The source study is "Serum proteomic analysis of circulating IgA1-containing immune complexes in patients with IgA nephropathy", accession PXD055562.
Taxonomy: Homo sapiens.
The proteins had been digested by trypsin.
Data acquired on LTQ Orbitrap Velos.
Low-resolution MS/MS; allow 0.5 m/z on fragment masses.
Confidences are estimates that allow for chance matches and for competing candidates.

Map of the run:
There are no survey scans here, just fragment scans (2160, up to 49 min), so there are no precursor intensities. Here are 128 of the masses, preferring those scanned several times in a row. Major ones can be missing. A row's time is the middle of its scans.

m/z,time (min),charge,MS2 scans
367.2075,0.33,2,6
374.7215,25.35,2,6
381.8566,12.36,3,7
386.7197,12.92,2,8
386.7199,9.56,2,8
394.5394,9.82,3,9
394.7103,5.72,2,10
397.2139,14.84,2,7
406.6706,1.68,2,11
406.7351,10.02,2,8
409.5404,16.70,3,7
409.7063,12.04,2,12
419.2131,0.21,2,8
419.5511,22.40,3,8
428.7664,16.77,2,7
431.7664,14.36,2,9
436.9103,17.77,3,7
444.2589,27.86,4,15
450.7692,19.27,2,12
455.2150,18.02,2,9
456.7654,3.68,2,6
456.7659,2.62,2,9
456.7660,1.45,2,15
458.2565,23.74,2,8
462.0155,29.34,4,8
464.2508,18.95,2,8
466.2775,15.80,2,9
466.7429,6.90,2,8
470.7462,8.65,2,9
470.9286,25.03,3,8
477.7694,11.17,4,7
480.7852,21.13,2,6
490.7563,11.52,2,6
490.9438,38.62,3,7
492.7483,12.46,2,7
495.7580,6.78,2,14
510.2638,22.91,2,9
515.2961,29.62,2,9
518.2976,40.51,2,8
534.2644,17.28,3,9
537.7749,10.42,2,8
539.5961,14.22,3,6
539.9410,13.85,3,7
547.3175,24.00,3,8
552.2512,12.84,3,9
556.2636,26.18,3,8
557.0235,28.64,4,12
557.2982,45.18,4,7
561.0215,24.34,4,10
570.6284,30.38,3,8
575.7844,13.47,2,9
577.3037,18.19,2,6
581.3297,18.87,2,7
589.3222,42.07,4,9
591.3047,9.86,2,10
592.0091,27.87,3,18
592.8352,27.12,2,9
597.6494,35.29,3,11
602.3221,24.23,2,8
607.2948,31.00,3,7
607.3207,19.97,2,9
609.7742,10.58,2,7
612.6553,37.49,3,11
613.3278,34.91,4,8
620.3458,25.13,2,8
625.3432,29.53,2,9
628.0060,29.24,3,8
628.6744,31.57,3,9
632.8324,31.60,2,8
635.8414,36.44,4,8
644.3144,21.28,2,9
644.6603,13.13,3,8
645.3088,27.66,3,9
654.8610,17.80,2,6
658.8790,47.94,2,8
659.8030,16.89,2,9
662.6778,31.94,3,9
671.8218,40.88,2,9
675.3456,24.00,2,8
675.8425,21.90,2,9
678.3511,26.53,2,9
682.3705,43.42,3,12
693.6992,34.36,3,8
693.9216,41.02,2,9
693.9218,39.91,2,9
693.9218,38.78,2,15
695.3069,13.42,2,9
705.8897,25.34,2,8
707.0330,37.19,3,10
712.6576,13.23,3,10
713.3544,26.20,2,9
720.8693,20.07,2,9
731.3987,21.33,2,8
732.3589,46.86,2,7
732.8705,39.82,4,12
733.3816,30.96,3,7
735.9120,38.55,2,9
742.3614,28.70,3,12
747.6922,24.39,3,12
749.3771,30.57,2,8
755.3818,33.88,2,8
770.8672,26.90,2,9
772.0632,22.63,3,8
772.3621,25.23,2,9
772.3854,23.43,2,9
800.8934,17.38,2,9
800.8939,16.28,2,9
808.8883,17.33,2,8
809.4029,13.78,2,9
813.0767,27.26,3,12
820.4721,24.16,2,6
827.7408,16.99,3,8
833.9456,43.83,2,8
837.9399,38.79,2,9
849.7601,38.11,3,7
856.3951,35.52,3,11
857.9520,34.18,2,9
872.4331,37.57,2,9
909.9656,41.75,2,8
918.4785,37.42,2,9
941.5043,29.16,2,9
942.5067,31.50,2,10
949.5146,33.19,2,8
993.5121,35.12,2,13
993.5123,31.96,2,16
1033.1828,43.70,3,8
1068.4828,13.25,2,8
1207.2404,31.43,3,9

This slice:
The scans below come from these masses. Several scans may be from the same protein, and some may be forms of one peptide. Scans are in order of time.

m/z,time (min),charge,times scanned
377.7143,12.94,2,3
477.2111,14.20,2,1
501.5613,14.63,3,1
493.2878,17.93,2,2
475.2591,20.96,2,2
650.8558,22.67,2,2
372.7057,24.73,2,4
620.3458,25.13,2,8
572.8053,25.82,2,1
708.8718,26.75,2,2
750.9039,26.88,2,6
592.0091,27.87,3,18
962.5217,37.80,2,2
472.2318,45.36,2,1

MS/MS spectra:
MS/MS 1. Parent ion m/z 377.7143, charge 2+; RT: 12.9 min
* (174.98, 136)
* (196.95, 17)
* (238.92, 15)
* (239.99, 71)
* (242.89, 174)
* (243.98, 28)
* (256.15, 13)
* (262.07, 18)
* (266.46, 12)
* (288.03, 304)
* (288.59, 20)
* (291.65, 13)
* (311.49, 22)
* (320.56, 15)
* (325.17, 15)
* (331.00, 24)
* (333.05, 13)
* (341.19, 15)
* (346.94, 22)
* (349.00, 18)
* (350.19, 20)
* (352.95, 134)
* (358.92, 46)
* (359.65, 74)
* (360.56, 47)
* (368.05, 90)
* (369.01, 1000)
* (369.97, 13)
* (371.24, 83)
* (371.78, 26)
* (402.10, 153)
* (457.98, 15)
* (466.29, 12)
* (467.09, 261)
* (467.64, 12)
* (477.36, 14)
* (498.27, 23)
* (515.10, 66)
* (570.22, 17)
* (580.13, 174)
Ranking:
1. PSGGAPIR, toss-up
Source protein: Obscurin (OBSCN, Q5VST9), if the peptide is right
Fragment assignments: 174.98 y1, 288.03 y2, 467.09 b6, 580.13 b7, 368.05 y3-NH3, 369.01 p-H2O++

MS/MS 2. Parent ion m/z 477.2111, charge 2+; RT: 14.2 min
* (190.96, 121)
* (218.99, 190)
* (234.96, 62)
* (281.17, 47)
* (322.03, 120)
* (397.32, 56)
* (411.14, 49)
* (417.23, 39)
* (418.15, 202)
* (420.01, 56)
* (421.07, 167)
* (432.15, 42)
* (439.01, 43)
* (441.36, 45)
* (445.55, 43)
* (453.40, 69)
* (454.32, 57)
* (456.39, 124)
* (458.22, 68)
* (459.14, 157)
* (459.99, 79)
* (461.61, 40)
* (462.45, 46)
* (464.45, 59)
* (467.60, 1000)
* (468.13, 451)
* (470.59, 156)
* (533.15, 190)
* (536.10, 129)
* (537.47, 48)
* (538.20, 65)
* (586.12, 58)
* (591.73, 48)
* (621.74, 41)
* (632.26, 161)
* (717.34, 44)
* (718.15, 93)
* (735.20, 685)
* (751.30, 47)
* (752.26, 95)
Ranking:
1. AFCVDGEGR, near certain
Source protein: Thyroglobulin (TG, P01266)
Fragment assignments: 418.15 y4, 533.15 y5, 632.26 y6, 735.20 y7, 218.99 b2, 322.03 b3, 421.07 b4, 536.10 b5, 718.15 y7-NH3, 190.96 a2, 468.13 p-H2O++

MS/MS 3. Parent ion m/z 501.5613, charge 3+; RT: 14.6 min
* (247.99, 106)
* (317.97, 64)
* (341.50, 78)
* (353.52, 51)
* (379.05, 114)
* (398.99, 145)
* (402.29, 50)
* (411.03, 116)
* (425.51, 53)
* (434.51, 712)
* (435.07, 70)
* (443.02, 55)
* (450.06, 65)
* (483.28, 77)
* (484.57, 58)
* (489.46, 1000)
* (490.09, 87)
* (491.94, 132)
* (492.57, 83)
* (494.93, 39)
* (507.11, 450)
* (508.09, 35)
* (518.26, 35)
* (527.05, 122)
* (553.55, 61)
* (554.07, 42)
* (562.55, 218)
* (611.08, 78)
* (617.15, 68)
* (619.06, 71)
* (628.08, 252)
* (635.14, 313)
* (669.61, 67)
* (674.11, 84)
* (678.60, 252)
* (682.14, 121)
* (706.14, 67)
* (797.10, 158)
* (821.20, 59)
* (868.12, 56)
Ranking:
1. HPGDFGADAQGAMTK, near certain
Source protein: Myoglobin (MB, P68082, Equus caballus), a common contaminant
Fragment assignments: 247.99 y2, 379.05 y3, 450.06 y4, 507.11 y5, 635.14 y6, 317.97 y6++, 706.14 y7, 353.52 y7++, 821.20 y8, 411.03 y8++, 554.07 b5, 611.08 b6, 682.14 b7, 341.50 b7++, 797.10 b8, 398.99 b8++, 868.12 b9, 434.51 b9++, 527.05 b11++, 562.55 b12++, 628.08 b13++, 678.60 b14++, 617.15 y6-H2O, 674.11 y14-H2O++, 425.51 b9-H2O++, 489.46 b10-H2O++, 553.55 b12-H2O++, 619.06 b13-H2O++, 669.61 b14-H2O++, 508.09 y5 isotope

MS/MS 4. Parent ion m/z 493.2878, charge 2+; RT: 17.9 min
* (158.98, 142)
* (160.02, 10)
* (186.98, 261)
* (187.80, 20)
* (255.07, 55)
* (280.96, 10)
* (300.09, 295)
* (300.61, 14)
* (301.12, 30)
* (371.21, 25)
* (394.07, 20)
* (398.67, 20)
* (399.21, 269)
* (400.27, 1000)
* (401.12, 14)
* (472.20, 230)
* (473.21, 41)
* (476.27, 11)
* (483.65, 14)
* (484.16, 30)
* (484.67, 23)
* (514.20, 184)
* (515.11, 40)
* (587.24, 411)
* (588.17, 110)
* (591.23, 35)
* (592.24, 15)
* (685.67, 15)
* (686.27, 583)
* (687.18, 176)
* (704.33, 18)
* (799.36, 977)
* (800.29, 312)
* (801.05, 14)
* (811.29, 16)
Ranking:
1. DIDQILLR, long shot
Source protein: Chromodomain-helicase-DNA-binding protein 9 (CHD9, Q3L8U1) (or a close relative), if the peptide is right
Fragment assignments: 514.20 y4, 472.20 b4, 484.16 p-H2O++, 473.21 b4 isotope, 515.11 y4 isotope

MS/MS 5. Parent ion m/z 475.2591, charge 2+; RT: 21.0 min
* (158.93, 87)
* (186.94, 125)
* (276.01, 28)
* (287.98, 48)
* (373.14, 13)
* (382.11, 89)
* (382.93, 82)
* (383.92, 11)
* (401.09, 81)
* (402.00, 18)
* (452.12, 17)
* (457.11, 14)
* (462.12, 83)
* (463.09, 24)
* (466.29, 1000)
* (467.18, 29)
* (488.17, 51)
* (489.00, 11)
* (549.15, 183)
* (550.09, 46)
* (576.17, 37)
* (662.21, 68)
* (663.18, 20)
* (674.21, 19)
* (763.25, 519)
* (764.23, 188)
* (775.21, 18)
Ranking:
1. SVTISWTR, near certain
Source protein: Immunoglobulin heavy constant mu (IGHM, P01871) (or a close relative)
Fragment assignments: 276.01 y2, 462.12 y3, 549.15 y4, 662.21 y5, 763.25 y6, 382.11 y6++, 186.94 b2, 287.98 b3, 401.09 b4, 488.17 b5, 674.21 b6, 775.21 b7, 466.29 p-H2O++, 402.00 b4 isotope, 463.09 y3 isotope, 489.00 b5 isotope, 550.09 y4 isotope, 663.18 y5 isotope, 764.23 y6 isotope

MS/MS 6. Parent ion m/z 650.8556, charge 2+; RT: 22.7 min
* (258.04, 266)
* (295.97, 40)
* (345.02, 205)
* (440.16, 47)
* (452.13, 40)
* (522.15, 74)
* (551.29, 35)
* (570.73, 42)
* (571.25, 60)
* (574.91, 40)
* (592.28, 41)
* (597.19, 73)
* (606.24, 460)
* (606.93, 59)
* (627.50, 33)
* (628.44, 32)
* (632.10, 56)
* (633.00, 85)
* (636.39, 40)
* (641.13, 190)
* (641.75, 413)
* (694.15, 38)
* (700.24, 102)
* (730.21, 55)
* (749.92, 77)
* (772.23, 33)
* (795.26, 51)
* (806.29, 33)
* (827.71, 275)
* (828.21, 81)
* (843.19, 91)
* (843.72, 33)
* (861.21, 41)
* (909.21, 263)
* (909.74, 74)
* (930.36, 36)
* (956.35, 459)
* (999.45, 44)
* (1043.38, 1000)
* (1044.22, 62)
Ranking:
1. RAVLMGGSALSPAA, near certain
Source protein: Thyroglobulin (TG, P01266)
Fragment assignments: 258.04 y3, 345.02 y4, 730.21 y9, 861.21 y10, 440.16 b4, 571.25 b5, 772.23 b8, 956.35 b10, 1043.38 b11, 606.24 b13++, 843.19 b9 or y10-H2O, 641.75 p-H2O++, 1044.22 b11 isotope

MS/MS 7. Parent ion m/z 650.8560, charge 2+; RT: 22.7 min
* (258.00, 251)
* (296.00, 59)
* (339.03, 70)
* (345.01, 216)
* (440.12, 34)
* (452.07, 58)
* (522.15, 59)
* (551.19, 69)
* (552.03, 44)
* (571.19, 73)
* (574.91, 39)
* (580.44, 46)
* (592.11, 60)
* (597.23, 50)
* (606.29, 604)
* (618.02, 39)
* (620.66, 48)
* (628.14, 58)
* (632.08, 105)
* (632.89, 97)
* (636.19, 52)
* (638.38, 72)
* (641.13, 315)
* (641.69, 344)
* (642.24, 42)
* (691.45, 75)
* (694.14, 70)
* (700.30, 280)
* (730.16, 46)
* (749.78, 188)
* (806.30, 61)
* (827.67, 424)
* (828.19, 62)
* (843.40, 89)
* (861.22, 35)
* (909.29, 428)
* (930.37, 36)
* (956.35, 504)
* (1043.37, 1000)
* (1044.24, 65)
Same precursor as scan 6 and at about the same time. The peaks in common include that scan's b5, b10, b11, b13++, y3, y4, y9 and y10.
Ranking:
1. RAVLMGGSALSPAA, near certain
Source protein: Thyroglobulin (TG, P01266)
Fragment assignments: 258.00 y3, 345.01 y4, 730.16 y9, 861.22 y10, 571.19 b5, 628.14 b6, 843.40 b9, 956.35 b10, 1043.37 b11, 606.29 b13++, 641.69 p-H2O++, 1044.24 b11 isotope

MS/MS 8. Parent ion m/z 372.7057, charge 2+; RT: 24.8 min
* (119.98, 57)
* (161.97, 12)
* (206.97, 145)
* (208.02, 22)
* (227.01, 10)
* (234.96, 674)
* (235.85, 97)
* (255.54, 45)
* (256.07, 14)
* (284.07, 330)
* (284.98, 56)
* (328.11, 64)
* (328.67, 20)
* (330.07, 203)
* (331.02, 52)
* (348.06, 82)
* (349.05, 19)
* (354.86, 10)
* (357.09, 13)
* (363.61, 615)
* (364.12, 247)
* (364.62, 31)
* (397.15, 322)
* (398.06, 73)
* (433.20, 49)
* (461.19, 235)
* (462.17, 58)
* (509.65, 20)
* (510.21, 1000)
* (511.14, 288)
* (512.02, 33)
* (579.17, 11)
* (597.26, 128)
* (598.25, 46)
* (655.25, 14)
Ranking:
1. FSLLGHA, near certain
Source protein: C4b-binding protein alpha chain (C4BPA, P04003)
Fragment assignments: 227.01 y2, 284.07 y3, 397.15 y4, 510.21 y5, 255.54 y5++, 597.26 y6, 234.96 b2, 348.06 b3, 461.19 b4, 655.25 b6, 328.11 b6++, 330.07 b3-H2O, 206.97 a2, 433.20 a4, 363.61 p-H2O++, 398.06 y4 isotope, 462.17 b4 isotope, 511.14 y5 isotope, 598.25 y6 isotope

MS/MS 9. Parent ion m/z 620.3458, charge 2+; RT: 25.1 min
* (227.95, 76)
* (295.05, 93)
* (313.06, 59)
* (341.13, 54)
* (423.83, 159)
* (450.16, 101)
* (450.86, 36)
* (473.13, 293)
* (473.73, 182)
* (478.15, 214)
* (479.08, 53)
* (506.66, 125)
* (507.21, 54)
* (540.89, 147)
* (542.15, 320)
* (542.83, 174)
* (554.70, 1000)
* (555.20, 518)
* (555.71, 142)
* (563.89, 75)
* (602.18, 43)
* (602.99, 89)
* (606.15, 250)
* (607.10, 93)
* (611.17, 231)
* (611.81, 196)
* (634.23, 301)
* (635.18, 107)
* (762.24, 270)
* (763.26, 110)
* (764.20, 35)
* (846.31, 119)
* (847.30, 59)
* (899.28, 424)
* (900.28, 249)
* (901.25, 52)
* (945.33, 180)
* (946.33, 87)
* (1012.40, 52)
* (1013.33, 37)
Ranking:
1. GVALHRPDVYL, near certain
Source protein: Immunoglobulin heavy constant mu (IGHM, P01871) (or a close relative)
Fragment assignments: 295.05 y2, 606.15 y5, 762.24 y6, 899.28 y7, 1012.40 y8, 506.66 y8++, 542.15 y9++, 227.95 b3, 341.13 b4, 478.15 b5, 634.23 b6, 846.31 b8, 423.83 b8++, 945.33 b9, 473.13 b9++, 554.70 b10++, 313.06 a4, 450.16 y7++ or a5, 611.17 p-H2O++, 479.08 b5 isotope, 607.10 y5 isotope, 635.18 b6 isotope, 763.26 y6 isotope, 847.30 b8 isotope, 900.28 y7 isotope, 946.33 b9 isotope, 1013.33 y8 isotope

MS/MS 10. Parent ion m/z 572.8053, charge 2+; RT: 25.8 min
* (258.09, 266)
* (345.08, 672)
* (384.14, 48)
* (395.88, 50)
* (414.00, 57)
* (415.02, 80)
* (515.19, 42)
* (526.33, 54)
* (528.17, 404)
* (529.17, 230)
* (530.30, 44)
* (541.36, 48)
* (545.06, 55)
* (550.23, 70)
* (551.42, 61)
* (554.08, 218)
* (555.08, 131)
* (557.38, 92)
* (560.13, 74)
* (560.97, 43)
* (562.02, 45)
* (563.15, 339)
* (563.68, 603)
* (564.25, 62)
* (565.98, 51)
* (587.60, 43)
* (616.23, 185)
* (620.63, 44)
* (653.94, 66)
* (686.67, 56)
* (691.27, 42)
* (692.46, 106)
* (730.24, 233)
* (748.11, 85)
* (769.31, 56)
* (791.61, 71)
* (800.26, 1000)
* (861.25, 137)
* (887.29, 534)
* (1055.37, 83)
Compared with scan 6, this peptide measures about 156.10 Da lighter. Recurring here: that scan's y3, y4, y9 and y10. Moved by the same mass: scan 6's b5 to 415.02 (b4 here), b10 to 800.26 (b9 here), b11 to 887.29 (b10 here).
Ranking:
1. AVLMGGSALSPAA, near certain
Source protein: Thyroglobulin (TG, P01266)
Fragment assignments: 258.09 y3, 345.08 y4, 730.24 y9, 861.25 y10, 415.02 b4, 800.26 b9, 887.29 b10, 1055.37 b12, 529.17 y6 or b6, 616.23 y7 or b7, 563.68 p-H2O++

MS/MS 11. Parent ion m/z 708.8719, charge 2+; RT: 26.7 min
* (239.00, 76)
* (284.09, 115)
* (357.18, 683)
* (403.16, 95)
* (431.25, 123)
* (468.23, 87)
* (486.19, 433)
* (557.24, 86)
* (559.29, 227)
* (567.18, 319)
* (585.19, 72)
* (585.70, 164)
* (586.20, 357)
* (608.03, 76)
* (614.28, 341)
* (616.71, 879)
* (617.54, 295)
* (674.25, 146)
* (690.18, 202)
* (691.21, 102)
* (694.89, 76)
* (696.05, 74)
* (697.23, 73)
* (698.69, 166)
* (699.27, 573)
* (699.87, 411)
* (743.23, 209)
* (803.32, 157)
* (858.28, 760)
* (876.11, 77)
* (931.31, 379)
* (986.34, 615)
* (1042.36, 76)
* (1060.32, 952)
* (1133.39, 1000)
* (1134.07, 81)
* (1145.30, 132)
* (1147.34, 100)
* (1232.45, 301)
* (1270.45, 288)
Ranking:
1. LAVFQDEGAEPLK, near certain
Source protein: Complement C4-B (C4B, P0C0L5) (or a close relative)
Fragment assignments: 357.18 y3, 486.19 y4, 557.24 y5, 614.28 y6, 743.23 y7, 858.28 y8, 986.34 y9, 1133.39 y10, 567.18 y10++, 1232.45 y11, 616.71 y11++, 284.09 b3, 431.25 b4, 559.29 b5, 674.25 b6, 803.32 b7, 931.31 b9, 1060.32 b10, 1270.45 b12, 468.23 y4-H2O, 1042.36 b10-H2O, 403.16 a4, 699.87 p-H2O++

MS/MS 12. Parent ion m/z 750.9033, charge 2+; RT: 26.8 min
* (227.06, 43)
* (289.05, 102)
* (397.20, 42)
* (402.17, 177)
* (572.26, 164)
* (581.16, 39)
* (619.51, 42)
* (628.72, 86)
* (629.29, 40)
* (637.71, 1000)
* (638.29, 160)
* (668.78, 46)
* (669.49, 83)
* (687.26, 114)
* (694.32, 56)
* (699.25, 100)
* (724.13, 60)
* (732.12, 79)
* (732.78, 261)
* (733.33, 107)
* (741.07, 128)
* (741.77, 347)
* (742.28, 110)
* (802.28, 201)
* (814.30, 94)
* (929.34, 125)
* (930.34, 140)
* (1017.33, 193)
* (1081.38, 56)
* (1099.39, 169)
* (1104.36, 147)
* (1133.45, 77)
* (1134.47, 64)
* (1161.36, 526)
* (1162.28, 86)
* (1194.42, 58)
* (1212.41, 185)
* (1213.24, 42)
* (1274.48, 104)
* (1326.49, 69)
Ranking:
1. LLIGSSQDDGLINR, near certain
Source protein: Thyroglobulin (TG, P01266)
Fragment assignments: 289.05 y2, 402.17 y3, 572.26 y5, 687.26 y6, 802.28 y7, 930.34 y8, 1017.33 y9, 1104.36 y10, 1161.36 y11, 581.16 y11++, 1274.48 y12, 637.71 y12++, 694.32 y13++, 227.06 b2, 397.20 b4, 699.25 b7, 814.30 b8, 929.34 b9, 1099.39 b11, 1212.41 b12, 1326.49 b13, 628.72 y12-H2O++, 1081.38 b11-H2O, 1194.42 b12-H2O, 741.77 p-H2O++, 1162.28 y11 isotope, 1213.24 b12 isotope

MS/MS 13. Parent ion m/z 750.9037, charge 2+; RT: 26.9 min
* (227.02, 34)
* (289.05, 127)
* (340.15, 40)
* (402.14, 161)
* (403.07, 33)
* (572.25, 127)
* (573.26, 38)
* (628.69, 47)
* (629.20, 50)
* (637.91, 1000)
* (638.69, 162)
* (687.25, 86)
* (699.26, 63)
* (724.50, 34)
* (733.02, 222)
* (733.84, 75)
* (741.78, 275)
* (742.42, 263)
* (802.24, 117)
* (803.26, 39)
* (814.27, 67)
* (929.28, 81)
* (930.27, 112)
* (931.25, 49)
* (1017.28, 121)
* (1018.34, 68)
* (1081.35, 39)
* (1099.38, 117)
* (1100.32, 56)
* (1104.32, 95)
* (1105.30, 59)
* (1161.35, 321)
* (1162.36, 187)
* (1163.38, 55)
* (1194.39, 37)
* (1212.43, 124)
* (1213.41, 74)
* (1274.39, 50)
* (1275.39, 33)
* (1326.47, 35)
The same precursor as scan 12 and at about the same time. Recurring here: scan 12's y6, y7, y8, y9, y10, y11, y12 and y12++.
Ranking:
1. LLIGSSQDDGLINR, near certain
Source protein: Thyroglobulin (TG, P01266)
Fragment assignments: 289.05 y2, 402.14 y3, 572.25 y5, 687.25 y6, 802.24 y7, 930.27 y8, 1017.28 y9, 1104.32 y10, 1161.35 y11, 1274.39 y12, 637.91 y12++, 227.02 b2, 340.15 b3, 699.26 b7, 814.27 b8, 929.28 b9, 1099.38 b11, 1212.43 b12, 1326.47 b13, 628.69 y12-H2O++, 1081.35 b11-H2O, 1194.39 b12-H2O, 741.78 p-H2O++, 403.07 y3 isotope, 573.26 y5 isotope, 803.26 y7 isotope, 931.25 y8 isotope, 1018.34 y9 isotope, 1100.32 b11 isotope, 1105.30 y10 isotope, 1162.36 y11 isotope, 1213.41 b12 isotope, 1275.39 y12 isotope

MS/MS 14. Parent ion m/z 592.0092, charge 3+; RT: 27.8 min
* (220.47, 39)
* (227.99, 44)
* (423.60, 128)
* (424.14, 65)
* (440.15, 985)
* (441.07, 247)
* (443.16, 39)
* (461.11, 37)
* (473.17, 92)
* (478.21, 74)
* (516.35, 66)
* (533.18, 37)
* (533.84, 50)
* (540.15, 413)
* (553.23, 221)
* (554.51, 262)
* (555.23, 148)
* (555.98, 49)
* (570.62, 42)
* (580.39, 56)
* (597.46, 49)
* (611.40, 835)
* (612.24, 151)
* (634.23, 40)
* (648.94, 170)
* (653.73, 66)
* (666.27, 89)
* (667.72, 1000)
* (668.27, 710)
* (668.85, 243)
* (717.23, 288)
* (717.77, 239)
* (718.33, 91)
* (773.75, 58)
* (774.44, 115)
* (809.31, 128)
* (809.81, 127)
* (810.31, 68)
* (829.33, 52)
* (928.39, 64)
Compared with scan 9, the neutral mass is about 534.33 Da heavier. The peaks in common include that scan's b3, b5, b6, b8++, b9++ and b10++. Moved by the same mass, divided by the ion's charge: scan 9's y9++ to 809.31 (y14++ here).
Ranking:
1. GVALHRPDVYLLPPAR, near certain
Source protein: Immunoglobulin heavy constant mu (IGHM, P01871) (or a close relative)
Fragment assignments: 440.15 y4, 220.47 y4++, 553.23 y5, 666.27 y6, 570.62 y10++, 648.94 y11++, 717.23 y12++, 774.44 y13++, 516.35 y13+++, 809.31 y14++, 540.15 y14+++, 227.99 b3, 478.21 b5, 634.23 b6, 423.60 b8++, 473.17 b9++, 554.51 b10++, 611.40 b11++, 667.72 b12++, 441.07 y4 isotope

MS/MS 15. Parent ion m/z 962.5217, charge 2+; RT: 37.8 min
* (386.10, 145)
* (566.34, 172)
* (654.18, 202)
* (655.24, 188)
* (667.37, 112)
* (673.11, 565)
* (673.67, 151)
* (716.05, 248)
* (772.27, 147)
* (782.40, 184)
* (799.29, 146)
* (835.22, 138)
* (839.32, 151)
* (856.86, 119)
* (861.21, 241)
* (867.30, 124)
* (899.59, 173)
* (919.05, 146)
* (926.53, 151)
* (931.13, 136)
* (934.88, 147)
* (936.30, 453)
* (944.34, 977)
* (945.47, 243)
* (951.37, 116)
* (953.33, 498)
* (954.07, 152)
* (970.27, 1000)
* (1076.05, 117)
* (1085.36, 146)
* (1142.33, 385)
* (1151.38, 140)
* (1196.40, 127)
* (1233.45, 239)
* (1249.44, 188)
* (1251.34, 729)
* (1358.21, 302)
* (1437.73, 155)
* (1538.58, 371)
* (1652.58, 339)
Ranking:
1. LIILLTDGDPTVGETNPR, near certain
Source protein: Inter-alpha-trypsin inhibitor heavy chain H4 (ITIH4, Q14624)
Fragment assignments: 386.10 y3, 673.11 y6, 772.27 y7, 970.27 y9, 1085.36 y10, 1142.33 y11, 1358.21 y13, 566.34 b5, 667.37 b6, 782.40 b7, 839.32 b8, 1251.34 b12, 1437.73 b14, 1538.58 b15, 1652.58 b16, 936.30 b9-H2O, 1233.45 b12-H2O, 953.33 p-H2O++

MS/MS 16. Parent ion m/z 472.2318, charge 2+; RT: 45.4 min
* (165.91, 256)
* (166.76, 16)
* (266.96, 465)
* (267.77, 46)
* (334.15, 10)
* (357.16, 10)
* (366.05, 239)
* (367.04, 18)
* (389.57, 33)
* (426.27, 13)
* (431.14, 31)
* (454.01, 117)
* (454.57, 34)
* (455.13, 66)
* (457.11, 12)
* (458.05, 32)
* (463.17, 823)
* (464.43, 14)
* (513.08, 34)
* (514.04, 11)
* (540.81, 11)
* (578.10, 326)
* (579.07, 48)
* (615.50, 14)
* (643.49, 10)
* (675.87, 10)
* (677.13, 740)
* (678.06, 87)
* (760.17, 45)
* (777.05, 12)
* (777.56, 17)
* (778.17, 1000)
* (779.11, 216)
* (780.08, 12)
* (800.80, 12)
Ranking:
1. FPDAFVTF, very likely
Source protein: Thyroglobulin (TG, P01266)
Fragment assignments: 165.91 y1, 266.96 y2, 366.05 y3, 513.08 y4, 431.14 b4, 578.10 b5, 677.13 b6, 778.17 b7, 760.17 b7-H2O, 463.17 p-H2O++, 367.04 y3 isotope, 514.04 y4 isotope, 579.07 b5 isotope, 678.06 b6 isotope, 779.11 b7 isotope

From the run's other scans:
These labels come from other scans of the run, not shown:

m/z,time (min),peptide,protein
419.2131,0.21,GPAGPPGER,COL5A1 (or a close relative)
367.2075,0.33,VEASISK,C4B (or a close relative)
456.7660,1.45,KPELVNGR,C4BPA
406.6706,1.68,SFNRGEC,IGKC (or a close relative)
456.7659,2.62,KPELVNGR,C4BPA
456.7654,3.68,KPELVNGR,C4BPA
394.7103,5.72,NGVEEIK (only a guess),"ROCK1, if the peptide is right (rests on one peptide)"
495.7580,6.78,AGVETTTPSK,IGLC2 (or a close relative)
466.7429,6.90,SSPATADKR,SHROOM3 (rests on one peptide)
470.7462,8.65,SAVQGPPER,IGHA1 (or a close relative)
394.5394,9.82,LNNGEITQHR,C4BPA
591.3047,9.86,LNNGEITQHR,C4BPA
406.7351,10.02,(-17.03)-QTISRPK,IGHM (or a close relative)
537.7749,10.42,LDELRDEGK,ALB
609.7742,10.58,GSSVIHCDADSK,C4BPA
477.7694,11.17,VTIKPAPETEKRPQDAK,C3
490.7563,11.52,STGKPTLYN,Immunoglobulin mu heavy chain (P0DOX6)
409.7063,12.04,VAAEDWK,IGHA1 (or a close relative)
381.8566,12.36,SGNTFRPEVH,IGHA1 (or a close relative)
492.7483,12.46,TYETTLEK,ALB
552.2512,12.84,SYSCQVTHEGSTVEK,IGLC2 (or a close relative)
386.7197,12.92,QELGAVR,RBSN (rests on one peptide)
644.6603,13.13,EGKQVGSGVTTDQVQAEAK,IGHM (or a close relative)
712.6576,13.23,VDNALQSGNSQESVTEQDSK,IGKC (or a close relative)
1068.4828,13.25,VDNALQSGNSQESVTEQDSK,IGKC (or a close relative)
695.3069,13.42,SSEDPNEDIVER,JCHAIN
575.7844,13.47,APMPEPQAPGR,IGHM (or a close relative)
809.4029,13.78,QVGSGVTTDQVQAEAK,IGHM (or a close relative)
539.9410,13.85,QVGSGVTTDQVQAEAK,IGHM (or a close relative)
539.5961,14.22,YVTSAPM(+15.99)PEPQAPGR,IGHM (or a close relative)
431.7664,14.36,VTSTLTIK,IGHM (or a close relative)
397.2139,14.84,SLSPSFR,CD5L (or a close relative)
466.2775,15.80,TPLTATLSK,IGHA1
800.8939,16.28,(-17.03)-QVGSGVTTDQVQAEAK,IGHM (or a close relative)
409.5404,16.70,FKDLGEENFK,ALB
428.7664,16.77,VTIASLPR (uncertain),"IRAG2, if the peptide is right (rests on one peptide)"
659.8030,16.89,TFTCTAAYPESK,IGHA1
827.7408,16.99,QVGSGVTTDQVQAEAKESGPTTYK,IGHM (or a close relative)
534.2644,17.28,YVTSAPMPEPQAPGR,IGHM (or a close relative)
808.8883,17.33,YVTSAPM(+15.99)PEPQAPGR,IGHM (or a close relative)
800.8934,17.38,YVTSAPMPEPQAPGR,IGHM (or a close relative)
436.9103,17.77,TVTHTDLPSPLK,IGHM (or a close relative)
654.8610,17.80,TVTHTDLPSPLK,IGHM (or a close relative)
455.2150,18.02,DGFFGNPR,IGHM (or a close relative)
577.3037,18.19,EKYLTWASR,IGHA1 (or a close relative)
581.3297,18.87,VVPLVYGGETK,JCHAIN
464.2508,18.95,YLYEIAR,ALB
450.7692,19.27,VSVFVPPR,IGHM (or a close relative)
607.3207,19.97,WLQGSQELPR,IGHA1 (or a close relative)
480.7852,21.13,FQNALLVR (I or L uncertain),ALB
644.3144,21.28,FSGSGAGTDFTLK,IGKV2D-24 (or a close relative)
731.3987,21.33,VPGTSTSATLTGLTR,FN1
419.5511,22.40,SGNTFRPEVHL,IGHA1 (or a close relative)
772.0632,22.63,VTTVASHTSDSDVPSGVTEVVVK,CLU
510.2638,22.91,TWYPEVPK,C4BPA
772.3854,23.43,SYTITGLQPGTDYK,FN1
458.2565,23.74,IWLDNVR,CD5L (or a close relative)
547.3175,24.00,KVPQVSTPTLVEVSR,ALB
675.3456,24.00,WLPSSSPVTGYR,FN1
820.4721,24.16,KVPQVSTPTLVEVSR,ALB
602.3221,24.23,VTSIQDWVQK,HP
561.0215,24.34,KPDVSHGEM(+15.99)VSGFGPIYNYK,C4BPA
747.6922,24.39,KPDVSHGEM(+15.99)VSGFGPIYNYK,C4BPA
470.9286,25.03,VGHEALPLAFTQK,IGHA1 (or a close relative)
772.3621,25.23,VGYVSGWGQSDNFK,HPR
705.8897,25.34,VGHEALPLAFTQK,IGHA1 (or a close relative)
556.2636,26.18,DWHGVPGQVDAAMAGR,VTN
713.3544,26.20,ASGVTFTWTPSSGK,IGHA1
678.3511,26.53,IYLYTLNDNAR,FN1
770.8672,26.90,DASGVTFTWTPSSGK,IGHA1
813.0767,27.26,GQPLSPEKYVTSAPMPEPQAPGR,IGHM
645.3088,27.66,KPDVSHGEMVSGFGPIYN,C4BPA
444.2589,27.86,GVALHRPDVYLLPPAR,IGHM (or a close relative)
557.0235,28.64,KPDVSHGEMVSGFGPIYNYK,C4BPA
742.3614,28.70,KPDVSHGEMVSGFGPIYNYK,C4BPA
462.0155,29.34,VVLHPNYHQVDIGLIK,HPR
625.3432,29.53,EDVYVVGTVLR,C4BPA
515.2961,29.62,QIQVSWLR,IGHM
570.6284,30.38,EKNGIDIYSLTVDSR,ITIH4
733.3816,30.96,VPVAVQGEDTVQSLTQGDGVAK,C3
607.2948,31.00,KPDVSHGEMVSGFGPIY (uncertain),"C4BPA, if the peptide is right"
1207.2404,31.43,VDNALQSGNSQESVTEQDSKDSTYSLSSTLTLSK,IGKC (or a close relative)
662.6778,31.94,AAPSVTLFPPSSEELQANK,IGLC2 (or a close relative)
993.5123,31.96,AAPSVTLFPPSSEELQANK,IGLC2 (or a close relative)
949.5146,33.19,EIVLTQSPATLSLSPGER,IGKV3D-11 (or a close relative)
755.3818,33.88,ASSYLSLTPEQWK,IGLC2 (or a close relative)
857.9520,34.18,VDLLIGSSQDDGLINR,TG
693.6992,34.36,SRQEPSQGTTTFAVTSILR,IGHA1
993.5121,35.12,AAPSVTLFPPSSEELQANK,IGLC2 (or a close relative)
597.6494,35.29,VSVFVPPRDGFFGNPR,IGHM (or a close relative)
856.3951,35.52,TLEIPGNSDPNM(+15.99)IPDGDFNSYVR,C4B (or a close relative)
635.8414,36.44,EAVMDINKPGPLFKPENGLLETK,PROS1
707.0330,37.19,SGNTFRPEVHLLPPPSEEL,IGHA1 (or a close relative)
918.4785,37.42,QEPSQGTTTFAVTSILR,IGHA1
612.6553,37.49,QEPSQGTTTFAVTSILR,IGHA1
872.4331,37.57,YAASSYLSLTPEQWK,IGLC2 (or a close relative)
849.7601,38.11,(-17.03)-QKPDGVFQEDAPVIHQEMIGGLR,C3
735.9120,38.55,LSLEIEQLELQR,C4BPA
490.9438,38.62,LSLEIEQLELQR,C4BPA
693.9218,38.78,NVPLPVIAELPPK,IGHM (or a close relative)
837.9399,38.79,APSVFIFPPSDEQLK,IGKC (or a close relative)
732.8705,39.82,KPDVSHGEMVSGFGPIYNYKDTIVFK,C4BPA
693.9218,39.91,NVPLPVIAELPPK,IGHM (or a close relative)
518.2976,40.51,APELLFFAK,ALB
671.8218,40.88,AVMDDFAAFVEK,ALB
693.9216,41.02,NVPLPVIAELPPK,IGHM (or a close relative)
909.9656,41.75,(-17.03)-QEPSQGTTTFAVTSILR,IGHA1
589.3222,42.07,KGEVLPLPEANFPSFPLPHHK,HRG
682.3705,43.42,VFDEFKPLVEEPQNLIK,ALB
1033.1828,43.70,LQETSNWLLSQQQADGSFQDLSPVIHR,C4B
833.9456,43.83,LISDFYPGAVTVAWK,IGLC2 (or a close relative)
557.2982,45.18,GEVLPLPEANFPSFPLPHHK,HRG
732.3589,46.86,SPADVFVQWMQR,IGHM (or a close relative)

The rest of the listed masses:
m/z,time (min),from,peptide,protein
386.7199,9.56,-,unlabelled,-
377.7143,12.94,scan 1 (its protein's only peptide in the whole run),PSGGAPIR (only a guess),"OBSCN, if the peptide is right (rests on one peptide)"
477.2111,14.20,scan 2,AFCVDGEGR,TG
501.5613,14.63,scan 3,HPGDFGADAQGAMTK,"MB of Equus caballus, a contaminant"
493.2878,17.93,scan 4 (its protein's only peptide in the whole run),DIDQILLR (only a guess),"CHD9 (or a close relative), if the peptide is right (rests on one peptide)"
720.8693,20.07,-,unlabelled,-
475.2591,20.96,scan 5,SVTISWTR,IGHM (or a close relative)
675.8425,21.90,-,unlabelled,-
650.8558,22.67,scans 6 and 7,RAVLMGGSALSPAA,TG
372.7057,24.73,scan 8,FSLLGHA,C4BPA
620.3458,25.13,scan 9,GVALHRPDVYL,IGHM (or a close relative)
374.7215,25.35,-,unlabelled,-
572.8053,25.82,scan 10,AVLMGGSALSPAA,TG
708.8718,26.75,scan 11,LAVFQDEGAEPLK,C4B (or a close relative)
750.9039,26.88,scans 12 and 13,LLIGSSQDDGLINR,TG
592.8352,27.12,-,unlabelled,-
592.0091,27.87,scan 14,GVALHRPDVYLLPPAR,IGHM (or a close relative)
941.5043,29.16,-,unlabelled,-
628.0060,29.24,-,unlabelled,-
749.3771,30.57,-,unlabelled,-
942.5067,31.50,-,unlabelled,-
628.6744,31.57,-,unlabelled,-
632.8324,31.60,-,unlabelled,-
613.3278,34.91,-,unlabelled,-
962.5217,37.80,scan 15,LIILLTDGDPTVGETNPR,ITIH4
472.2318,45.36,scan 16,FPDAFVTF,TG
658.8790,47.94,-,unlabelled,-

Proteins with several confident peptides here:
- Scans 2, 6, 7, 10, 12, 13 and 16: 5 peptides of Thyroglobulin (TG, P01266). These scans cover residues 214-221, 1541-1549, 2409-2422 and 2506-2519 of its 2768 residues.
- Scans 5, 9 and 14: 3 peptides of Immunoglobulin heavy constant mu (IGHM, P01871). These scans cover residues 254-261 and 323-338 of its 474 residues. Each could also come from a close relative.